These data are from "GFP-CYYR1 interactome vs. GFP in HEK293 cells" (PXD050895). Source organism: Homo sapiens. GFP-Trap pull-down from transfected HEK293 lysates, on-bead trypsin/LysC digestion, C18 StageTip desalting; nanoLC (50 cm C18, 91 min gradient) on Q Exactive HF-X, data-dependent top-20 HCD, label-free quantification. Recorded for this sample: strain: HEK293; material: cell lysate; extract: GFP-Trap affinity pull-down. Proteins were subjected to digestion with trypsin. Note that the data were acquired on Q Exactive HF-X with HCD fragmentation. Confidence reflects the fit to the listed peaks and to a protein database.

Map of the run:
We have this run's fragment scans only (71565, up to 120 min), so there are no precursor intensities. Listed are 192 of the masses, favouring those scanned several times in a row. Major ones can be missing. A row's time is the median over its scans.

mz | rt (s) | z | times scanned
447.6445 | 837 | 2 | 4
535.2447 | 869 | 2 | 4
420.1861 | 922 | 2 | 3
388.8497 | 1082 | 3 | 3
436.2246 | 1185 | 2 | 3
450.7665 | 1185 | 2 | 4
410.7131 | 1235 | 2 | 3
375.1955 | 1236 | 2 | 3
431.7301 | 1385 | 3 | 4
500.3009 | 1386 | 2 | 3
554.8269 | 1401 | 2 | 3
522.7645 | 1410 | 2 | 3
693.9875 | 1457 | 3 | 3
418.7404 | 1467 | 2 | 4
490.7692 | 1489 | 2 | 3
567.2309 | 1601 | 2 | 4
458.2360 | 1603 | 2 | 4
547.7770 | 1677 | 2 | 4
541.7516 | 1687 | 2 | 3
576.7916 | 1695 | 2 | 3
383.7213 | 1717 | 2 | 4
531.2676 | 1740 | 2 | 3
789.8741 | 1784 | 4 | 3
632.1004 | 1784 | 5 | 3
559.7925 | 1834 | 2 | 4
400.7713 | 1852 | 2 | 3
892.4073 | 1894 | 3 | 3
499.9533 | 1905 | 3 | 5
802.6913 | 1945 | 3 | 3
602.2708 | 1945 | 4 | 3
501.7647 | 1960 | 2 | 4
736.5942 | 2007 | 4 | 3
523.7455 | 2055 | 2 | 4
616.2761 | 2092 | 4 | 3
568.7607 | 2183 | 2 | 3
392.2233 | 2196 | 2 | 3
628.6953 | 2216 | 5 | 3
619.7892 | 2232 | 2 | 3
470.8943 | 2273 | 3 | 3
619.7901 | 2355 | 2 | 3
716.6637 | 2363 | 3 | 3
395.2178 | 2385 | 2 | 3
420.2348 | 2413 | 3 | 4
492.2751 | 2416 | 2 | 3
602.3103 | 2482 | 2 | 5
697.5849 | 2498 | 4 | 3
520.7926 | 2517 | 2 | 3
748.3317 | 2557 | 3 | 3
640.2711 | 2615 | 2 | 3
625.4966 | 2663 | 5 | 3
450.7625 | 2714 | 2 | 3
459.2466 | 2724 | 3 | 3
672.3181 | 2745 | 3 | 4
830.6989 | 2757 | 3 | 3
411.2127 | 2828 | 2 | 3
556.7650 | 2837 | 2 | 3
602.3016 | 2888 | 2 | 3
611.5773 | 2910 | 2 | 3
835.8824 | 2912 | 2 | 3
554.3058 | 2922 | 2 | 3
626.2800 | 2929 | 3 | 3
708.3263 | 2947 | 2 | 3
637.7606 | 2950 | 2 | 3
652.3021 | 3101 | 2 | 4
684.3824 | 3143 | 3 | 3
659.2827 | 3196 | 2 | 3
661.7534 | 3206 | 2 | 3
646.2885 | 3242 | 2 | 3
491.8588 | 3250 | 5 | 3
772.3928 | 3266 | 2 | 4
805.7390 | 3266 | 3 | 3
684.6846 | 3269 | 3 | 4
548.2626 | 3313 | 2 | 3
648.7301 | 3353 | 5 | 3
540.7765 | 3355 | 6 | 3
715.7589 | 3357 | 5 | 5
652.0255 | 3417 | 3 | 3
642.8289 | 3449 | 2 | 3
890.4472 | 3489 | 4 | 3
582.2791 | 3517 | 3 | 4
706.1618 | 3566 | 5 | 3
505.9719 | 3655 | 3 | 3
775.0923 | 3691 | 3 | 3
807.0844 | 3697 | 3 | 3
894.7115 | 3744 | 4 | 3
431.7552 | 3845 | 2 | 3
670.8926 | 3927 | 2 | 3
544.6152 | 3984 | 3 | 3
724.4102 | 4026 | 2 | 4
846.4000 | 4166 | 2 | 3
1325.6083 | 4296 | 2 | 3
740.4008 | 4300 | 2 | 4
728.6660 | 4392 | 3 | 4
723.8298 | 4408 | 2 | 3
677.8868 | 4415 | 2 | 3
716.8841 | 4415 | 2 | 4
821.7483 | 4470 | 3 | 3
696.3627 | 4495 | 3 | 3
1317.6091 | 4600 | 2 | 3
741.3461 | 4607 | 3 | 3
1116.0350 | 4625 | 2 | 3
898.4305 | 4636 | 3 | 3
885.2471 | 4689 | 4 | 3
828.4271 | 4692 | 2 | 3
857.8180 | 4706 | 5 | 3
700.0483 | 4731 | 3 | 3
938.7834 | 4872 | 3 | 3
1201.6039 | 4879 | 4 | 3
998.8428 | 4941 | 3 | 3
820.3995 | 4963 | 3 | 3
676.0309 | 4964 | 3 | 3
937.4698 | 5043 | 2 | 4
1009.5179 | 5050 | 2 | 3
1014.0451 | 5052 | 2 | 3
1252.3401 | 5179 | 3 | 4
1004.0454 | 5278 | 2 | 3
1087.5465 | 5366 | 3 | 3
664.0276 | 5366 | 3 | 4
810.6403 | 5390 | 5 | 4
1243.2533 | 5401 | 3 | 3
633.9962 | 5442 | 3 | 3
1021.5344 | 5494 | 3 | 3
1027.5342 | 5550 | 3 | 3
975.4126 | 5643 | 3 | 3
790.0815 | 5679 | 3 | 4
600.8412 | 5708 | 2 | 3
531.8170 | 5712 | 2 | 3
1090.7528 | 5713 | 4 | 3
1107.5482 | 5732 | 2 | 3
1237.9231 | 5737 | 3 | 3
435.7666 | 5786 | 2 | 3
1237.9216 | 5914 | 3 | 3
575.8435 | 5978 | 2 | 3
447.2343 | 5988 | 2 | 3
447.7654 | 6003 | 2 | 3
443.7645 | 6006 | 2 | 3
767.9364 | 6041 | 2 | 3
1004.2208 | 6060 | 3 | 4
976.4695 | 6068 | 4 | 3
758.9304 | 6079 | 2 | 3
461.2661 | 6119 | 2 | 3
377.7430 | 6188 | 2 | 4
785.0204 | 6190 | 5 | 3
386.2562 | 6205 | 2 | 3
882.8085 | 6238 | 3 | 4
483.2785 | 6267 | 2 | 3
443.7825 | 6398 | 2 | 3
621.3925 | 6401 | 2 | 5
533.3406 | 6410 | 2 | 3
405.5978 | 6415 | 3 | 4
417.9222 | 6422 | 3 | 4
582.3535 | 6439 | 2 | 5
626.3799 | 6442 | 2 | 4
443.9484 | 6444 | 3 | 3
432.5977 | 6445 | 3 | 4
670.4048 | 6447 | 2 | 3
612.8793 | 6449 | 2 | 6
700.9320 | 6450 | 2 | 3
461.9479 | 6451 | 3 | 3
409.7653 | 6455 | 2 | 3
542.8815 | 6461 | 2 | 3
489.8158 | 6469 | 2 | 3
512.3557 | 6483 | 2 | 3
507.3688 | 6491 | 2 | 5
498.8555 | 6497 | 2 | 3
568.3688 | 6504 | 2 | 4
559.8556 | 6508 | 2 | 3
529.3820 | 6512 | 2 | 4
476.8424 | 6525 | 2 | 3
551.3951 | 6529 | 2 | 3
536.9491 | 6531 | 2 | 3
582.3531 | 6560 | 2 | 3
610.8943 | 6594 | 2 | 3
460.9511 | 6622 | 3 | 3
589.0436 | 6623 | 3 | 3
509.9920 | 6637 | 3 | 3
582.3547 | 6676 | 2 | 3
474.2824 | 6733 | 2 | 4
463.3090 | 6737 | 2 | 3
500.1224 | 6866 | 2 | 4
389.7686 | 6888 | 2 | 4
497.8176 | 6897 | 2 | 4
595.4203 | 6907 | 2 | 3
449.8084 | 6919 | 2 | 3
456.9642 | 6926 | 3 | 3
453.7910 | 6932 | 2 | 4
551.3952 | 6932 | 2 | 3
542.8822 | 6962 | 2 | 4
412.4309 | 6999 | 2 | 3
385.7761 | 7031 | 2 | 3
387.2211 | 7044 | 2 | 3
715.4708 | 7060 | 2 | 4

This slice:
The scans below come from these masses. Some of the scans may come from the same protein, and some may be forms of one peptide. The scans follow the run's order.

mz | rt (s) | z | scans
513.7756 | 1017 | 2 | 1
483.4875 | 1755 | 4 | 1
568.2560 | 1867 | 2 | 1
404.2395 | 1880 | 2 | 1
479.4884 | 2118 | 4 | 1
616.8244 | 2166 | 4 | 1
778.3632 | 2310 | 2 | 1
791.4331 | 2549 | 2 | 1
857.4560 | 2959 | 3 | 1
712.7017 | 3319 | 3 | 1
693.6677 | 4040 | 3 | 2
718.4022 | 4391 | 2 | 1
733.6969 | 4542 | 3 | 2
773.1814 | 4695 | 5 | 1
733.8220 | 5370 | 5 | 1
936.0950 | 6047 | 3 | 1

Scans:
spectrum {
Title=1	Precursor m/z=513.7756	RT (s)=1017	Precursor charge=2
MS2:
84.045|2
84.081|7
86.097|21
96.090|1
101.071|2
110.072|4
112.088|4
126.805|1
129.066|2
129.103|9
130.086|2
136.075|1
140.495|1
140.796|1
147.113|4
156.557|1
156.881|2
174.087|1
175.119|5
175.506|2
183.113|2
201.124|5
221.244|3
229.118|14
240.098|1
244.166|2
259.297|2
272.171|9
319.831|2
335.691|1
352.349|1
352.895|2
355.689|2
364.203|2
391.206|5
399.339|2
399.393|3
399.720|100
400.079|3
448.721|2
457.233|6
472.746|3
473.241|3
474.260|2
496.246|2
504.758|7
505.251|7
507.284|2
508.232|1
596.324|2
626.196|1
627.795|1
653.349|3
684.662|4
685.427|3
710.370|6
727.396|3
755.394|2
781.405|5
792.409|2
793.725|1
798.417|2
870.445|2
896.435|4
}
Top candidate: LDAGGGQRPR
Certainty: 99%
Lower-ranked matches: none in contention
Protein: 2-aminoethanethiol dioxygenase (ADO, Q96SZ5)
Peak assignments: 84.045 = immonium Q-NH3; 86.097 = immonium L/I; 101.071 = immonium Q; 112.088 = immonium R-NH3; 129.066 = int. AG; 175.119 = y(1); 201.124 = a(2); 229.118 = b(2); 272.171 = y(2); 335.691 = y(6)++; 355.689 = y(7)-NH3++; 364.203 = y(7)++; 391.206 = y(8)-NH3++; 399.720 = y(8)++; 448.721 = y(9)-NH3++; 457.233 = y(9)++; 596.324 = y(5)-NH3; 653.349 = y(6)-NH3; 710.370 = y(7)-NH3; 727.396 = y(7); 781.405 = y(8)-NH3; 896.435 = y(9)-NH3

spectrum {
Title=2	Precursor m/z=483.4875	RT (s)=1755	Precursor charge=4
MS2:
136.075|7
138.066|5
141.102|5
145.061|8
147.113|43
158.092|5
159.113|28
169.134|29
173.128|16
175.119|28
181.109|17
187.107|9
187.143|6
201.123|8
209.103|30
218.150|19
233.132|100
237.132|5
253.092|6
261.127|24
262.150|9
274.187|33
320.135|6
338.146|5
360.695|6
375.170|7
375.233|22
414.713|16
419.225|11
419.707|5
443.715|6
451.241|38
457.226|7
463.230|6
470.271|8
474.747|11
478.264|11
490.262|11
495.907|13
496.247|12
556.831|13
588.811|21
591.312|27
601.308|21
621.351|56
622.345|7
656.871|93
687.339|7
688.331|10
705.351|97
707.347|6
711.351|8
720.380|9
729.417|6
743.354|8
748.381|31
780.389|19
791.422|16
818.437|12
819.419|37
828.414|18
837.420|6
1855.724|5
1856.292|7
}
Top candidate: SGTSIPLHDHPGMHGM[+15.9949]LK
Certainty: 85%
Lower-ranked matches: another sequence or form - 15%
Protein: 2-aminoethanethiol dioxygenase (ADO, Q96SZ5)
Peak assignments: 145.061 = b(2); 147.113 = y(1); 443.715 = y(8)++; 495.907 = y(13)+++; 601.308 = y(5); 743.354 = y(13)++
Apparently also in the isolation window: M[+15.9949]INTDLSR, charge 2, m/z 483.24; its peaks: 175.119 = y(1); 261.127 = b(2); 262.150 = y(2); 375.170 = b(3); 375.233 = y(3); 490.262 = y(4); 591.312 = y(5); 705.351 = y(6); 818.437 = y(7)

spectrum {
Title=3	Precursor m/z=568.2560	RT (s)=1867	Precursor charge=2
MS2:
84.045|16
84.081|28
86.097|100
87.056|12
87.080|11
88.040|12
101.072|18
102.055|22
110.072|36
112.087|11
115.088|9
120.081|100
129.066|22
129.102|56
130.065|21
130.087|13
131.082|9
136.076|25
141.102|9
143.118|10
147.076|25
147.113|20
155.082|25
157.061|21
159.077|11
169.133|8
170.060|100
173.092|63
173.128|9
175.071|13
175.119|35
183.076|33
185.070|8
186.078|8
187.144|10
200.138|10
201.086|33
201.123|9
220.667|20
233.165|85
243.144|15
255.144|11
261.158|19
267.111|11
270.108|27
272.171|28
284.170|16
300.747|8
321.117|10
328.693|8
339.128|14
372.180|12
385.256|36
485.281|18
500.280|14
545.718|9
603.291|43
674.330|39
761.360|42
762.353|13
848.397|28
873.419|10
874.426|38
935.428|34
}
Top candidate: EASSSACDLPR
Certainty: 99%
Lower-ranked matches: none in contention
Protein: 2-aminoethanethiol dioxygenase (ADO, Q96SZ5)
Peak assignments: 84.045 = immonium E-H2O; 86.097 = immonium L/I; 88.040 = immonium D; 102.055 = a(1); 112.087 = immonium R-NH3; 173.092 = a(2); 175.119 = y(1); 183.076 = b(2)-H2O; 201.086 = b(2); 255.144 = y(2)-NH3; 270.108 = b(3)-H2O; 272.171 = y(2); 372.180 = y(7)-H2O++; 385.256 = y(3); 500.280 = y(4); 603.291 = y(5); 674.330 = y(6); 761.360 = y(7); 848.397 = y(8); 935.428 = y(9)

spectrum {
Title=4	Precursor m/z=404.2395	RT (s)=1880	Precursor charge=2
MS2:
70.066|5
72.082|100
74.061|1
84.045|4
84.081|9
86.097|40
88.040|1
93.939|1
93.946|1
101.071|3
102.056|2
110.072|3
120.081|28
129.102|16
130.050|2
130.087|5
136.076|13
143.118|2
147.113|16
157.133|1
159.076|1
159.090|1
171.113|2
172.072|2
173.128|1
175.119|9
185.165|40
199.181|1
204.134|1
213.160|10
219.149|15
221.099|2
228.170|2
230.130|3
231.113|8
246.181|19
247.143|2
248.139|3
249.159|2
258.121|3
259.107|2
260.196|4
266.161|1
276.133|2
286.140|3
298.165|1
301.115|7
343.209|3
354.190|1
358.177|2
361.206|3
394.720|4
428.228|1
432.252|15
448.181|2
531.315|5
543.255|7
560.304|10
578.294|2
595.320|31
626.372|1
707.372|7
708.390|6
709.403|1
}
Top candidate: VLYGTVR
Certainty: 85%
Lower-ranked matches: another sequence or form - 15%
Protein: 2-aminoethanethiol dioxygenase (ADO, Q96SZ5)
Peak assignments: 72.082 = immonium V; 74.061 = immonium T; 86.097 = immonium L/I; 136.076 = immonium Y; 159.076 = int. GT; 175.119 = y(1); 185.165 = a(2); 213.160 = b(2); 298.165 = y(5)++; 432.252 = y(4); 578.294 = y(5)-NH3; 595.320 = y(5); 708.390 = y(6)

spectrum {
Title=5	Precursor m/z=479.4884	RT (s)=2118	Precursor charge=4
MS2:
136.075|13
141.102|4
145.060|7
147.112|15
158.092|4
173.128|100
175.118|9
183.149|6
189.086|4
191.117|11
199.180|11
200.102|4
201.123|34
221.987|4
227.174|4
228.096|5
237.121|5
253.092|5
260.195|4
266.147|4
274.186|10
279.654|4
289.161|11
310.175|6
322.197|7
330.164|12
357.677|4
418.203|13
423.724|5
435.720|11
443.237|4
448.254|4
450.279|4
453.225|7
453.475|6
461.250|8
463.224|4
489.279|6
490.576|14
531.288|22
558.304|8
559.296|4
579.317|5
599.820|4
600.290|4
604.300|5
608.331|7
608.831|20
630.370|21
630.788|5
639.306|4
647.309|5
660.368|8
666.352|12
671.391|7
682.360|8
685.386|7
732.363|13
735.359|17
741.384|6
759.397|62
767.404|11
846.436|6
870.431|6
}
Relative to scan 2, the neutral mass is about 16.00 Da lighter. Shared peaks include that scan's b(2) and y(1). Shifted by that mass, divided by the ion's charge: that scan's y(8)++ to 435.720, y(13)++ to 735.359, y(13)+++ to 490.576.
Top candidate: SGTSIPLHDHPGMHGMLK
Certainty: 90%
Lower-ranked matches: none in contention
Protein: 2-aminoethanethiol dioxygenase (ADO, Q96SZ5)
Peak assignments: 145.060 = b(2); 147.112 = y(1); 228.096 = b(3)-H2O; 260.195 = y(2); 435.720 = y(8)++; 448.254 = y(4); 490.576 = y(13)+++; 600.290 = b(12)++; 735.359 = y(13)++; 870.431 = y(8)
Apparently also in the isolation window: SIEVIENR, charge 2, m/z 480.26; its peaks: 175.118 = y(1); 201.123 = b(2); 289.161 = y(2); 330.164 = b(3); 418.203 = y(3); 531.288 = y(4); 759.397 = y(6)

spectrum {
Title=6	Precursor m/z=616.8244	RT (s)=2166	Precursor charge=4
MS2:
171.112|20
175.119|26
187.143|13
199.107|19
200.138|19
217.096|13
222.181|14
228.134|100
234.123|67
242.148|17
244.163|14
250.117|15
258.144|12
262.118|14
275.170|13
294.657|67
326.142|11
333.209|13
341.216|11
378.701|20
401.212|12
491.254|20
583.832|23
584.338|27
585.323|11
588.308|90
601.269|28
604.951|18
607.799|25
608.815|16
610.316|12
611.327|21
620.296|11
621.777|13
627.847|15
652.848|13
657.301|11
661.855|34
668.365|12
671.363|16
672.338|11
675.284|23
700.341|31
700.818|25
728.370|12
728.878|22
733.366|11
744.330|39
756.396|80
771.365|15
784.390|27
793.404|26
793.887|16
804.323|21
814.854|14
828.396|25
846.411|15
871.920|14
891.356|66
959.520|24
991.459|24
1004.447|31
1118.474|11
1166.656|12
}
Top candidate: STHLKTPASGLQTPTSTPAPGSATR
Certainty: 90%
Lower-ranked matches: none in contention
Protein: Splicing factor ESS-2 homolog (ESS2, Q96DF8)
Peak assignments: 175.119 = y(1); 258.144 = int. SGL; 294.657 = y(6)++; 326.142 = b(3); 378.701 = y(8)++; 491.254 = y(5); 588.308 = y(6); 611.327 = b(12)++; 652.848 = b(13)-H2O++; 661.855 = b(13)++; 668.365 = b(6); 756.396 = y(8)
Apparently also in the isolation window: INISEGNCPER, charge 2, m/z 616.29; its peaks: 228.134 = b(2); 341.216 = b(3); 401.212 = y(3); 675.284 = y(6); 804.323 = y(7); 891.356 = y(8); 1004.447 = y(9)

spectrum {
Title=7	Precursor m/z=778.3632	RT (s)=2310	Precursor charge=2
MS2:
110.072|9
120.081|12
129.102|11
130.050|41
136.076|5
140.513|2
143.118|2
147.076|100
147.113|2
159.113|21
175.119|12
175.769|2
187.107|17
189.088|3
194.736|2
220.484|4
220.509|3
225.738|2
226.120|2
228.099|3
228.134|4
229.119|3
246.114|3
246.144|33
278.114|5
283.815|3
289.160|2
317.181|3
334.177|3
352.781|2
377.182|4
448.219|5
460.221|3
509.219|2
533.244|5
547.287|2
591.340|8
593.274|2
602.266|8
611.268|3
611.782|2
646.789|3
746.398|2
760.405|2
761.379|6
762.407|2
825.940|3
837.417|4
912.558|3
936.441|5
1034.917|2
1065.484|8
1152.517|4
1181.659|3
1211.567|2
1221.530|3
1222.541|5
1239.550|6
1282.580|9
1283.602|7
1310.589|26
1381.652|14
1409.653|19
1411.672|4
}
Top candidate: SVFSERTEESSAVQ
Certainty: 99%
Lower-ranked matches: none in contention
Protein: Histone-arginine methyltransferase CARM1 (CARM1, Q86X55)
Peak assignments: 120.081 = immonium F; 130.050 = y(1)-NH3; 147.076 = y(1); 159.113 = a(2); 187.107 = b(2); 228.134 = y(2)-H2O; 229.119 = y(2)-NH3; 246.144 = y(2); 317.181 = y(3); 334.177 = b(3); 533.244 = b(9)++; 611.268 = b(11)-H2O++; 611.782 = y(11)++; 646.789 = b(12)-H2O++; 936.441 = b(8); 1065.484 = b(9); 1152.517 = b(10); 1221.530 = b(11)-H2O; 1239.550 = b(11); 1310.589 = b(12); 1381.652 = a(13); 1409.653 = b(13)

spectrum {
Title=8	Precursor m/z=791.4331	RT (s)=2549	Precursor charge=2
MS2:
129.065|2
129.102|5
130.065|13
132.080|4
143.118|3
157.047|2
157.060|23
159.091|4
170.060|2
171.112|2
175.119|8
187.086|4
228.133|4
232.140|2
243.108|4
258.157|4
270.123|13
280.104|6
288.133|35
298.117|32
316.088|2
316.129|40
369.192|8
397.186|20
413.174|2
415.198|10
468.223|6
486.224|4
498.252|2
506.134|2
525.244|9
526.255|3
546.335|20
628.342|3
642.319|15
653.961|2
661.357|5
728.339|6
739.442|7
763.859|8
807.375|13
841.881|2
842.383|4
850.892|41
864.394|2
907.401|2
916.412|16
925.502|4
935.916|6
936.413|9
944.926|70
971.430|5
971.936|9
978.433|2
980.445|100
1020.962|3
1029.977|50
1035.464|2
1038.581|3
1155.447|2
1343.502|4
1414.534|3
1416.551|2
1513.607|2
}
Top candidate: NQTSLLGEPPKEIR
Certainty: 90%
Lower-ranked matches: none in contention
Protein: Ribonucleoprotein PTB-binding 2 (RAVER2, Q9HCJ3)
Peak assignments: 175.119 = y(1); 243.108 = b(2); 413.174 = b(4)-H2O; 526.255 = b(5)-H2O; 739.442 = y(6); 925.502 = y(8); 1038.581 = y(9)

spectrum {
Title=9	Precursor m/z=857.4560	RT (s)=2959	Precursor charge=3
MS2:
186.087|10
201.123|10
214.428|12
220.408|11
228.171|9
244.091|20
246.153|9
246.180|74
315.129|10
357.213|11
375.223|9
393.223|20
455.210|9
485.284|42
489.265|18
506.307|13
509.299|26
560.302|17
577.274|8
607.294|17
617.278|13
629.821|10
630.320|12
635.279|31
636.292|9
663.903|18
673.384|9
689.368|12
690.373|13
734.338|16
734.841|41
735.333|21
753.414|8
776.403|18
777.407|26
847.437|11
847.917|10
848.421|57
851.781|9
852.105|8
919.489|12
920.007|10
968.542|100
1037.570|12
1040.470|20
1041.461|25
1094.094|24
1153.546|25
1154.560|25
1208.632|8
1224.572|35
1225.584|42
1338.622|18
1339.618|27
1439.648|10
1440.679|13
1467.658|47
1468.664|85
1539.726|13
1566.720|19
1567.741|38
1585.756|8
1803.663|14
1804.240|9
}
Top candidate: GPSAAGGHPGPAASEPVLPPLPGPQRR
Certainty: 90%
Lower-ranked matches: none in contention
Protein: PIDD1 alternative open reading frame protein (PIDD1, C0HMD6)
Peak assignments: 509.299 = y(9)++; 607.294 = a(8); 617.278 = b(8)-H2O; 635.279 = b(8); 663.903 = y(12)++; 851.781 = parent-NH3+++; 920.007 = y(18)++; 968.542 = y(19)++; 1094.094 = y(22)++; 1208.632 = y(25)++; 1440.679 = b(17)

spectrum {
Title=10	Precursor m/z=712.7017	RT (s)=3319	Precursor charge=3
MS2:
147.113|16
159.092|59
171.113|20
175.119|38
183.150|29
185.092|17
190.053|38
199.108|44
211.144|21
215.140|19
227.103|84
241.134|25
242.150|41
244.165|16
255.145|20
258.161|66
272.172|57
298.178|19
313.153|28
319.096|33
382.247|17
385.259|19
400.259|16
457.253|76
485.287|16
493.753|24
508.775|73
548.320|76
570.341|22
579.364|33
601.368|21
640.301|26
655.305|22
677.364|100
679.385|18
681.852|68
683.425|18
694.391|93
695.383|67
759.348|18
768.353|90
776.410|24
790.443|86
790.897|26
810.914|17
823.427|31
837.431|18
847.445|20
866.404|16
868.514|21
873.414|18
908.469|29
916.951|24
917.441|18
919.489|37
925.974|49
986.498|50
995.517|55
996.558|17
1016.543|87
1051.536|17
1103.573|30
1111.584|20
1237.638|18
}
Top candidate: WVGTIHGAAGTVYEDLRYK
Certainty: 90%
Lower-ranked matches: none in contention
Protein: Ubiquitin-conjugating enzyme E2 C (UBE2C, O00762)
Peak assignments: 147.113 = y(1); 159.092 = immonium W; 258.161 = a(2); 493.753 = y(7)++; 579.364 = y(4); 677.364 = y(5)-NH3; 694.391 = y(5); 823.427 = y(6); 925.974 = y(17)++; 986.498 = y(7); 1051.536 = b(11)
Apparently also in the isolation window: GIAADGANALLPANR, charge 2, m/z 712.39; its peaks: 171.113 = b(2); 175.119 = y(1); 242.150 = b(3); 457.253 = y(4); 570.341 = y(5); 683.425 = y(6); 996.558 = y(10); 1111.584 = y(11)

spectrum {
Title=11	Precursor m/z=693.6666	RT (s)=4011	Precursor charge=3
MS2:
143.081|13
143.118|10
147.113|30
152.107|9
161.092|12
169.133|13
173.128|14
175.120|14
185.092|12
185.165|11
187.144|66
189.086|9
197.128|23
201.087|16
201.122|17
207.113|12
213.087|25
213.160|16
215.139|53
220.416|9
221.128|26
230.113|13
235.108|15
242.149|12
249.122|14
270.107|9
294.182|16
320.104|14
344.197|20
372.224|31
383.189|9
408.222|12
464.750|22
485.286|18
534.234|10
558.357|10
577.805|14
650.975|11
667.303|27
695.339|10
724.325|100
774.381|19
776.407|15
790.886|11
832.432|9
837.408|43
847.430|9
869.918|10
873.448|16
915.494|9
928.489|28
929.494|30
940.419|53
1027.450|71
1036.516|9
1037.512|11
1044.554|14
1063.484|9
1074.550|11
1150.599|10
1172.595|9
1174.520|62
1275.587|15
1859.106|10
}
Top candidate: AGPDSAGIALYSHEDVCVFK
Certainty: 90%
Lower-ranked matches: none in contention
Protein: Histone-arginine methyltransferase CARM1 (CARM1, Q86X55)
Peak assignments: 147.113 = y(1); 197.128 = y(3)++; 294.182 = y(2); 650.975 = y(18)+++; 790.886 = y(14)++; 869.918 = y(16)++; 1063.484 = y(9)

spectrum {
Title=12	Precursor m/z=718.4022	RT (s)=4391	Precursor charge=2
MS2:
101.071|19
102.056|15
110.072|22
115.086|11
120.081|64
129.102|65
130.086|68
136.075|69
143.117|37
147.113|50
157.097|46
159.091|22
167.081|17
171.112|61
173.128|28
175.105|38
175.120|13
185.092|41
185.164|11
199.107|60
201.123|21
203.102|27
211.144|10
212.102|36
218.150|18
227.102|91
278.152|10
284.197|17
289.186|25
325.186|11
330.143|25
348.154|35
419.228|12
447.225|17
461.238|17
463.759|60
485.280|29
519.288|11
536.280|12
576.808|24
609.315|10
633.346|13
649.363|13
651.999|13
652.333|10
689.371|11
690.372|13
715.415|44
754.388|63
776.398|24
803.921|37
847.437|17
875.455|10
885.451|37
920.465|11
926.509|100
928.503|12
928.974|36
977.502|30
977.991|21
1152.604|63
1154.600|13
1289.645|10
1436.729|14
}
Top candidate: GLLPEPNPVQIMK
Certainty: 99%
Lower-ranked matches: none in contention
Protein: Ribonucleoprotein PTB-binding 2 (RAVER2, Q9HCJ3)
Peak assignments: 101.071 = immonium Q; 102.056 = immonium E; 129.102 = y(1)-H2O; 130.086 = y(1)-NH3; 143.117 = a(2); 147.113 = y(1); 171.112 = b(2); 278.152 = y(2); 284.197 = b(3); 325.186 = int. PVQ; 463.759 = y(8)++; 519.288 = y(4); 536.280 = int. PNPVQ; 576.808 = y(10)++; 633.346 = y(11)++; 649.363 = int. PNPVQI; 715.415 = y(6); 926.509 = y(8); 1152.604 = y(10)

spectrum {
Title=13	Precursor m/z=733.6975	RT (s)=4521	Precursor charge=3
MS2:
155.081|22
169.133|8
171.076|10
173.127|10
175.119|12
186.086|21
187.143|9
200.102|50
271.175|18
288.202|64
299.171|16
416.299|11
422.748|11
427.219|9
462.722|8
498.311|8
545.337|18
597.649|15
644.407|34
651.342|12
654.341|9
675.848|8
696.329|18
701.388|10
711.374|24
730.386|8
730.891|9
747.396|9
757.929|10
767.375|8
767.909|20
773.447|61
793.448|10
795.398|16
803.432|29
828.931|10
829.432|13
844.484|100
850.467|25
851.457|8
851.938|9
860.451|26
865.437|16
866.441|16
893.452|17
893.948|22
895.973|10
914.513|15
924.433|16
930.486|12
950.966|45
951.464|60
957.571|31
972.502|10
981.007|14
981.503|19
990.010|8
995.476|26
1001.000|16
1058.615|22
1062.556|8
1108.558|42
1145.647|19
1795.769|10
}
Top candidate: GAAVDEYFRQ[+0.9840]PVVDTFDIR
Certainty: 85%
Lower-ranked matches: another sequence or form - 15%
Protein: Histone-arginine methyltransferase CARM1 (CARM1, Q86X55)
Peak assignments: 175.119 = y(1); 200.102 = b(3); 271.175 = y(2)-NH3; 288.202 = y(2); 299.171 = b(4); 651.342 = y(5); 747.396 = y(12)++; 828.931 = y(13)++; 829.432 = y(13)++ isotope; 865.437 = y(7); 866.441 = y(7) isotope; 893.452 = y(14)++; 893.948 = y(14)++ isotope; 950.966 = y(15)++; 951.464 = y(15)++ isotope

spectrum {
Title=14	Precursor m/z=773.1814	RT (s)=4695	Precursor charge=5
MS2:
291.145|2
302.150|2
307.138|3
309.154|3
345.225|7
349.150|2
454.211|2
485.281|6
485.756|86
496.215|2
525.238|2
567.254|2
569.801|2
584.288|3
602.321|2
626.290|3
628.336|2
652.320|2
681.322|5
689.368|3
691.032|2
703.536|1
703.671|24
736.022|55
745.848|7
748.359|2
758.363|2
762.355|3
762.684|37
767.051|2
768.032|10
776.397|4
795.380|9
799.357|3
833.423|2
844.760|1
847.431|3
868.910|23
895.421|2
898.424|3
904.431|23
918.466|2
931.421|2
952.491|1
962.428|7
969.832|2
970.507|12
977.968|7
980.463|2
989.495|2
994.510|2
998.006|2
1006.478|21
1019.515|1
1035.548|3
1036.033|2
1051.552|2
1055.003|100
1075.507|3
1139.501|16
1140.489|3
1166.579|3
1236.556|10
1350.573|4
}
Top candidate: KYLKPSGNMFPTIGDVHLAPFTDEQLYM[+15.9949]EQFTK
Certainty: 60%
Lower-ranked matches: another sequence or form - 40%
Protein: Histone-arginine methyltransferase CARM1 (CARM1, Q86X55), if the peptide is right
Peak assignments: 652.320 = y(5); 799.357 = y(6); 898.424 = y(7)-CH4SO; 962.428 = y(7); 980.463 = y(16)-NH3++; 1019.515 = b(9); 1035.548 = b(19)++; 1075.507 = y(8); 1166.579 = b(10)

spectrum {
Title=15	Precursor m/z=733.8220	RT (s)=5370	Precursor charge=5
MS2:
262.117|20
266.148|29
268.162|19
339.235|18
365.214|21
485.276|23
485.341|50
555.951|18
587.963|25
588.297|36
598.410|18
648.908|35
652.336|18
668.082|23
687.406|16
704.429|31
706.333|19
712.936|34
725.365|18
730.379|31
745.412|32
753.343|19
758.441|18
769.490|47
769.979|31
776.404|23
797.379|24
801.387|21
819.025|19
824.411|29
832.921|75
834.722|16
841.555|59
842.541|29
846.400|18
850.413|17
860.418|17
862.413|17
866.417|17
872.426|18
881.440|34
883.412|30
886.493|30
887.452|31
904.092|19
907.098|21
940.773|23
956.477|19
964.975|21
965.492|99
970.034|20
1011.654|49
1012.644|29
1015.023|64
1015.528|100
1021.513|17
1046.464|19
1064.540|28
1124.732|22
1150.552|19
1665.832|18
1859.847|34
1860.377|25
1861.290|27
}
Top candidate: FENIHTNNKPGLLGEPPAVVLQTALGIGSVLPLKK
Certainty: 90%
Lower-ranked matches: none in contention
Protein: Ribonucleoprotein PTB-binding 2 (RAVER2, Q9HCJ3)
Peak assignments: 266.148 = int. PPA; 268.162 = int. PGL; 339.235 = int. PLK; 365.214 = int. PPAV; 485.341 = y(4); 587.963 = b(16)+++; 588.297 = b(16)+++ isotope; 648.908 = y(13)++; 704.429 = y(14)-NH3++; 712.936 = y(14)++; 769.490 = y(15)++; 819.025 = y(16)++; 824.411 = b(15)-NH3++; 832.921 = b(15)++; 841.555 = y(8); 881.440 = b(16)++; 904.092 = y(18)++; 956.477 = b(18)-H2O++; 965.492 = b(18)++; 1011.654 = y(10); 1015.023 = b(19)++; 1015.528 = b(19)++ isotope; 1124.732 = y(11)

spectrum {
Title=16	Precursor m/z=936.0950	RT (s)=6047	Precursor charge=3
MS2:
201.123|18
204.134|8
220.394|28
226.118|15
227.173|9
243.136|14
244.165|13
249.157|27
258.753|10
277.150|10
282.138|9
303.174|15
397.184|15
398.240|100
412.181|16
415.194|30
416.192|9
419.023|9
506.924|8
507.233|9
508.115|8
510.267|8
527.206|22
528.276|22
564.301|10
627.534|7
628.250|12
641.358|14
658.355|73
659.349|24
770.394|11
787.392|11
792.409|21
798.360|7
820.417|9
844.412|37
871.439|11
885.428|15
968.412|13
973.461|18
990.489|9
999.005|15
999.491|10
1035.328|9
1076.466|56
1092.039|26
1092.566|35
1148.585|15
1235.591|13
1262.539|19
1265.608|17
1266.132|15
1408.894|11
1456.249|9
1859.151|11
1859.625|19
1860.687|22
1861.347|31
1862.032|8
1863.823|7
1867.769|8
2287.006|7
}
Top candidate: EVWLLETPQADDFWCEGEPYPGPK
Certainty: 99%
Lower-ranked matches: none in contention
Protein: 2-aminoethanethiol dioxygenase (ADO, Q96SZ5)
Peak assignments: 201.123 = a(2); 226.118 = int. PQ; 227.173 = int. LL; 244.165 = y(2); 397.184 = b(3)-H2O; 398.240 = y(4); 412.181 = int. PQAD; 415.194 = b(3); 510.267 = b(4)-H2O; 527.206 = int. PQADD; 528.276 = b(4); 641.358 = b(5); 658.355 = y(6); 770.394 = b(6); 787.392 = y(7); 844.412 = y(8); 871.439 = b(7); 968.412 = y(17)++; 973.461 = y(9); 1076.466 = y(10); 1262.539 = y(11); 1265.608 = b(11)-NH3

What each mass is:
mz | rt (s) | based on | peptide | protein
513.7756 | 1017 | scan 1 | LDAGGGQRPR | ADO
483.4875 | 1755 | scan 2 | SGTSIPLHDHPGMHGM[+15.9949]LK | ADO
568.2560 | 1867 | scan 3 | EASSSACDLPR | ADO
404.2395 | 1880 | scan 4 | VLYGTVR | ADO
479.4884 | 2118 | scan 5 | SGTSIPLHDHPGMHGMLK | ADO
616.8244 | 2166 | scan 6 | STHLKTPASGLQTPTSTPAPGSATR | ESS2
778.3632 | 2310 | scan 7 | SVFSERTEESSAVQ | CARM1
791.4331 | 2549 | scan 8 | NQTSLLGEPPKEIR | RAVER2
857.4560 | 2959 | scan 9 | GPSAAGGHPGPAASEPVLPPLPGPQRR | PIDD1
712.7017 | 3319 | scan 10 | WVGTIHGAAGTVYEDLRYK | UBE2C
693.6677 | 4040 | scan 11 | AGPDSAGIALYSHEDVCVFK | CARM1
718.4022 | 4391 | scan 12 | GLLPEPNPVQIMK | RAVER2
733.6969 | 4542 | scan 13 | GAAVDEYFRQ[+0.9840]PVVDTFDIR | CARM1
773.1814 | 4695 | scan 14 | KYLKPSGNMFPTIGDVHLAPFTDEQLYM[+15.9949]EQFTK (uncertain) | CARM1, if the peptide is right
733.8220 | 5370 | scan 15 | FENIHTNNKPGLLGEPPAVVLQTALGIGSVLPLKK | RAVER2
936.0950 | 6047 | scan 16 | EVWLLETPQADDFWCEGEPYPGPK | ADO

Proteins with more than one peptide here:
- Scans 1, 2, 3, 4, 5 and 16: 5 peptides of 2-aminoethanethiol dioxygenase (ADO, Q96SZ5). These scans cover residues 105-129, 136-145 and 233-267 of its 270 residues.
- Scans 7, 11 and 13: 3 peptides of Histone-arginine methyltransferase CARM1 (CARM1, Q86X55). These scans cover residues 62-81, 135-148 and 328-346 of its 608 residues. Scan 14 may belong here too.
- Scans 8, 12 and 15: 3 peptides of Ribonucleoprotein PTB-binding 2 (RAVER2, Q9HCJ3). These scans cover residues 333-345, 425-459 and 565-578 of its 691 residues.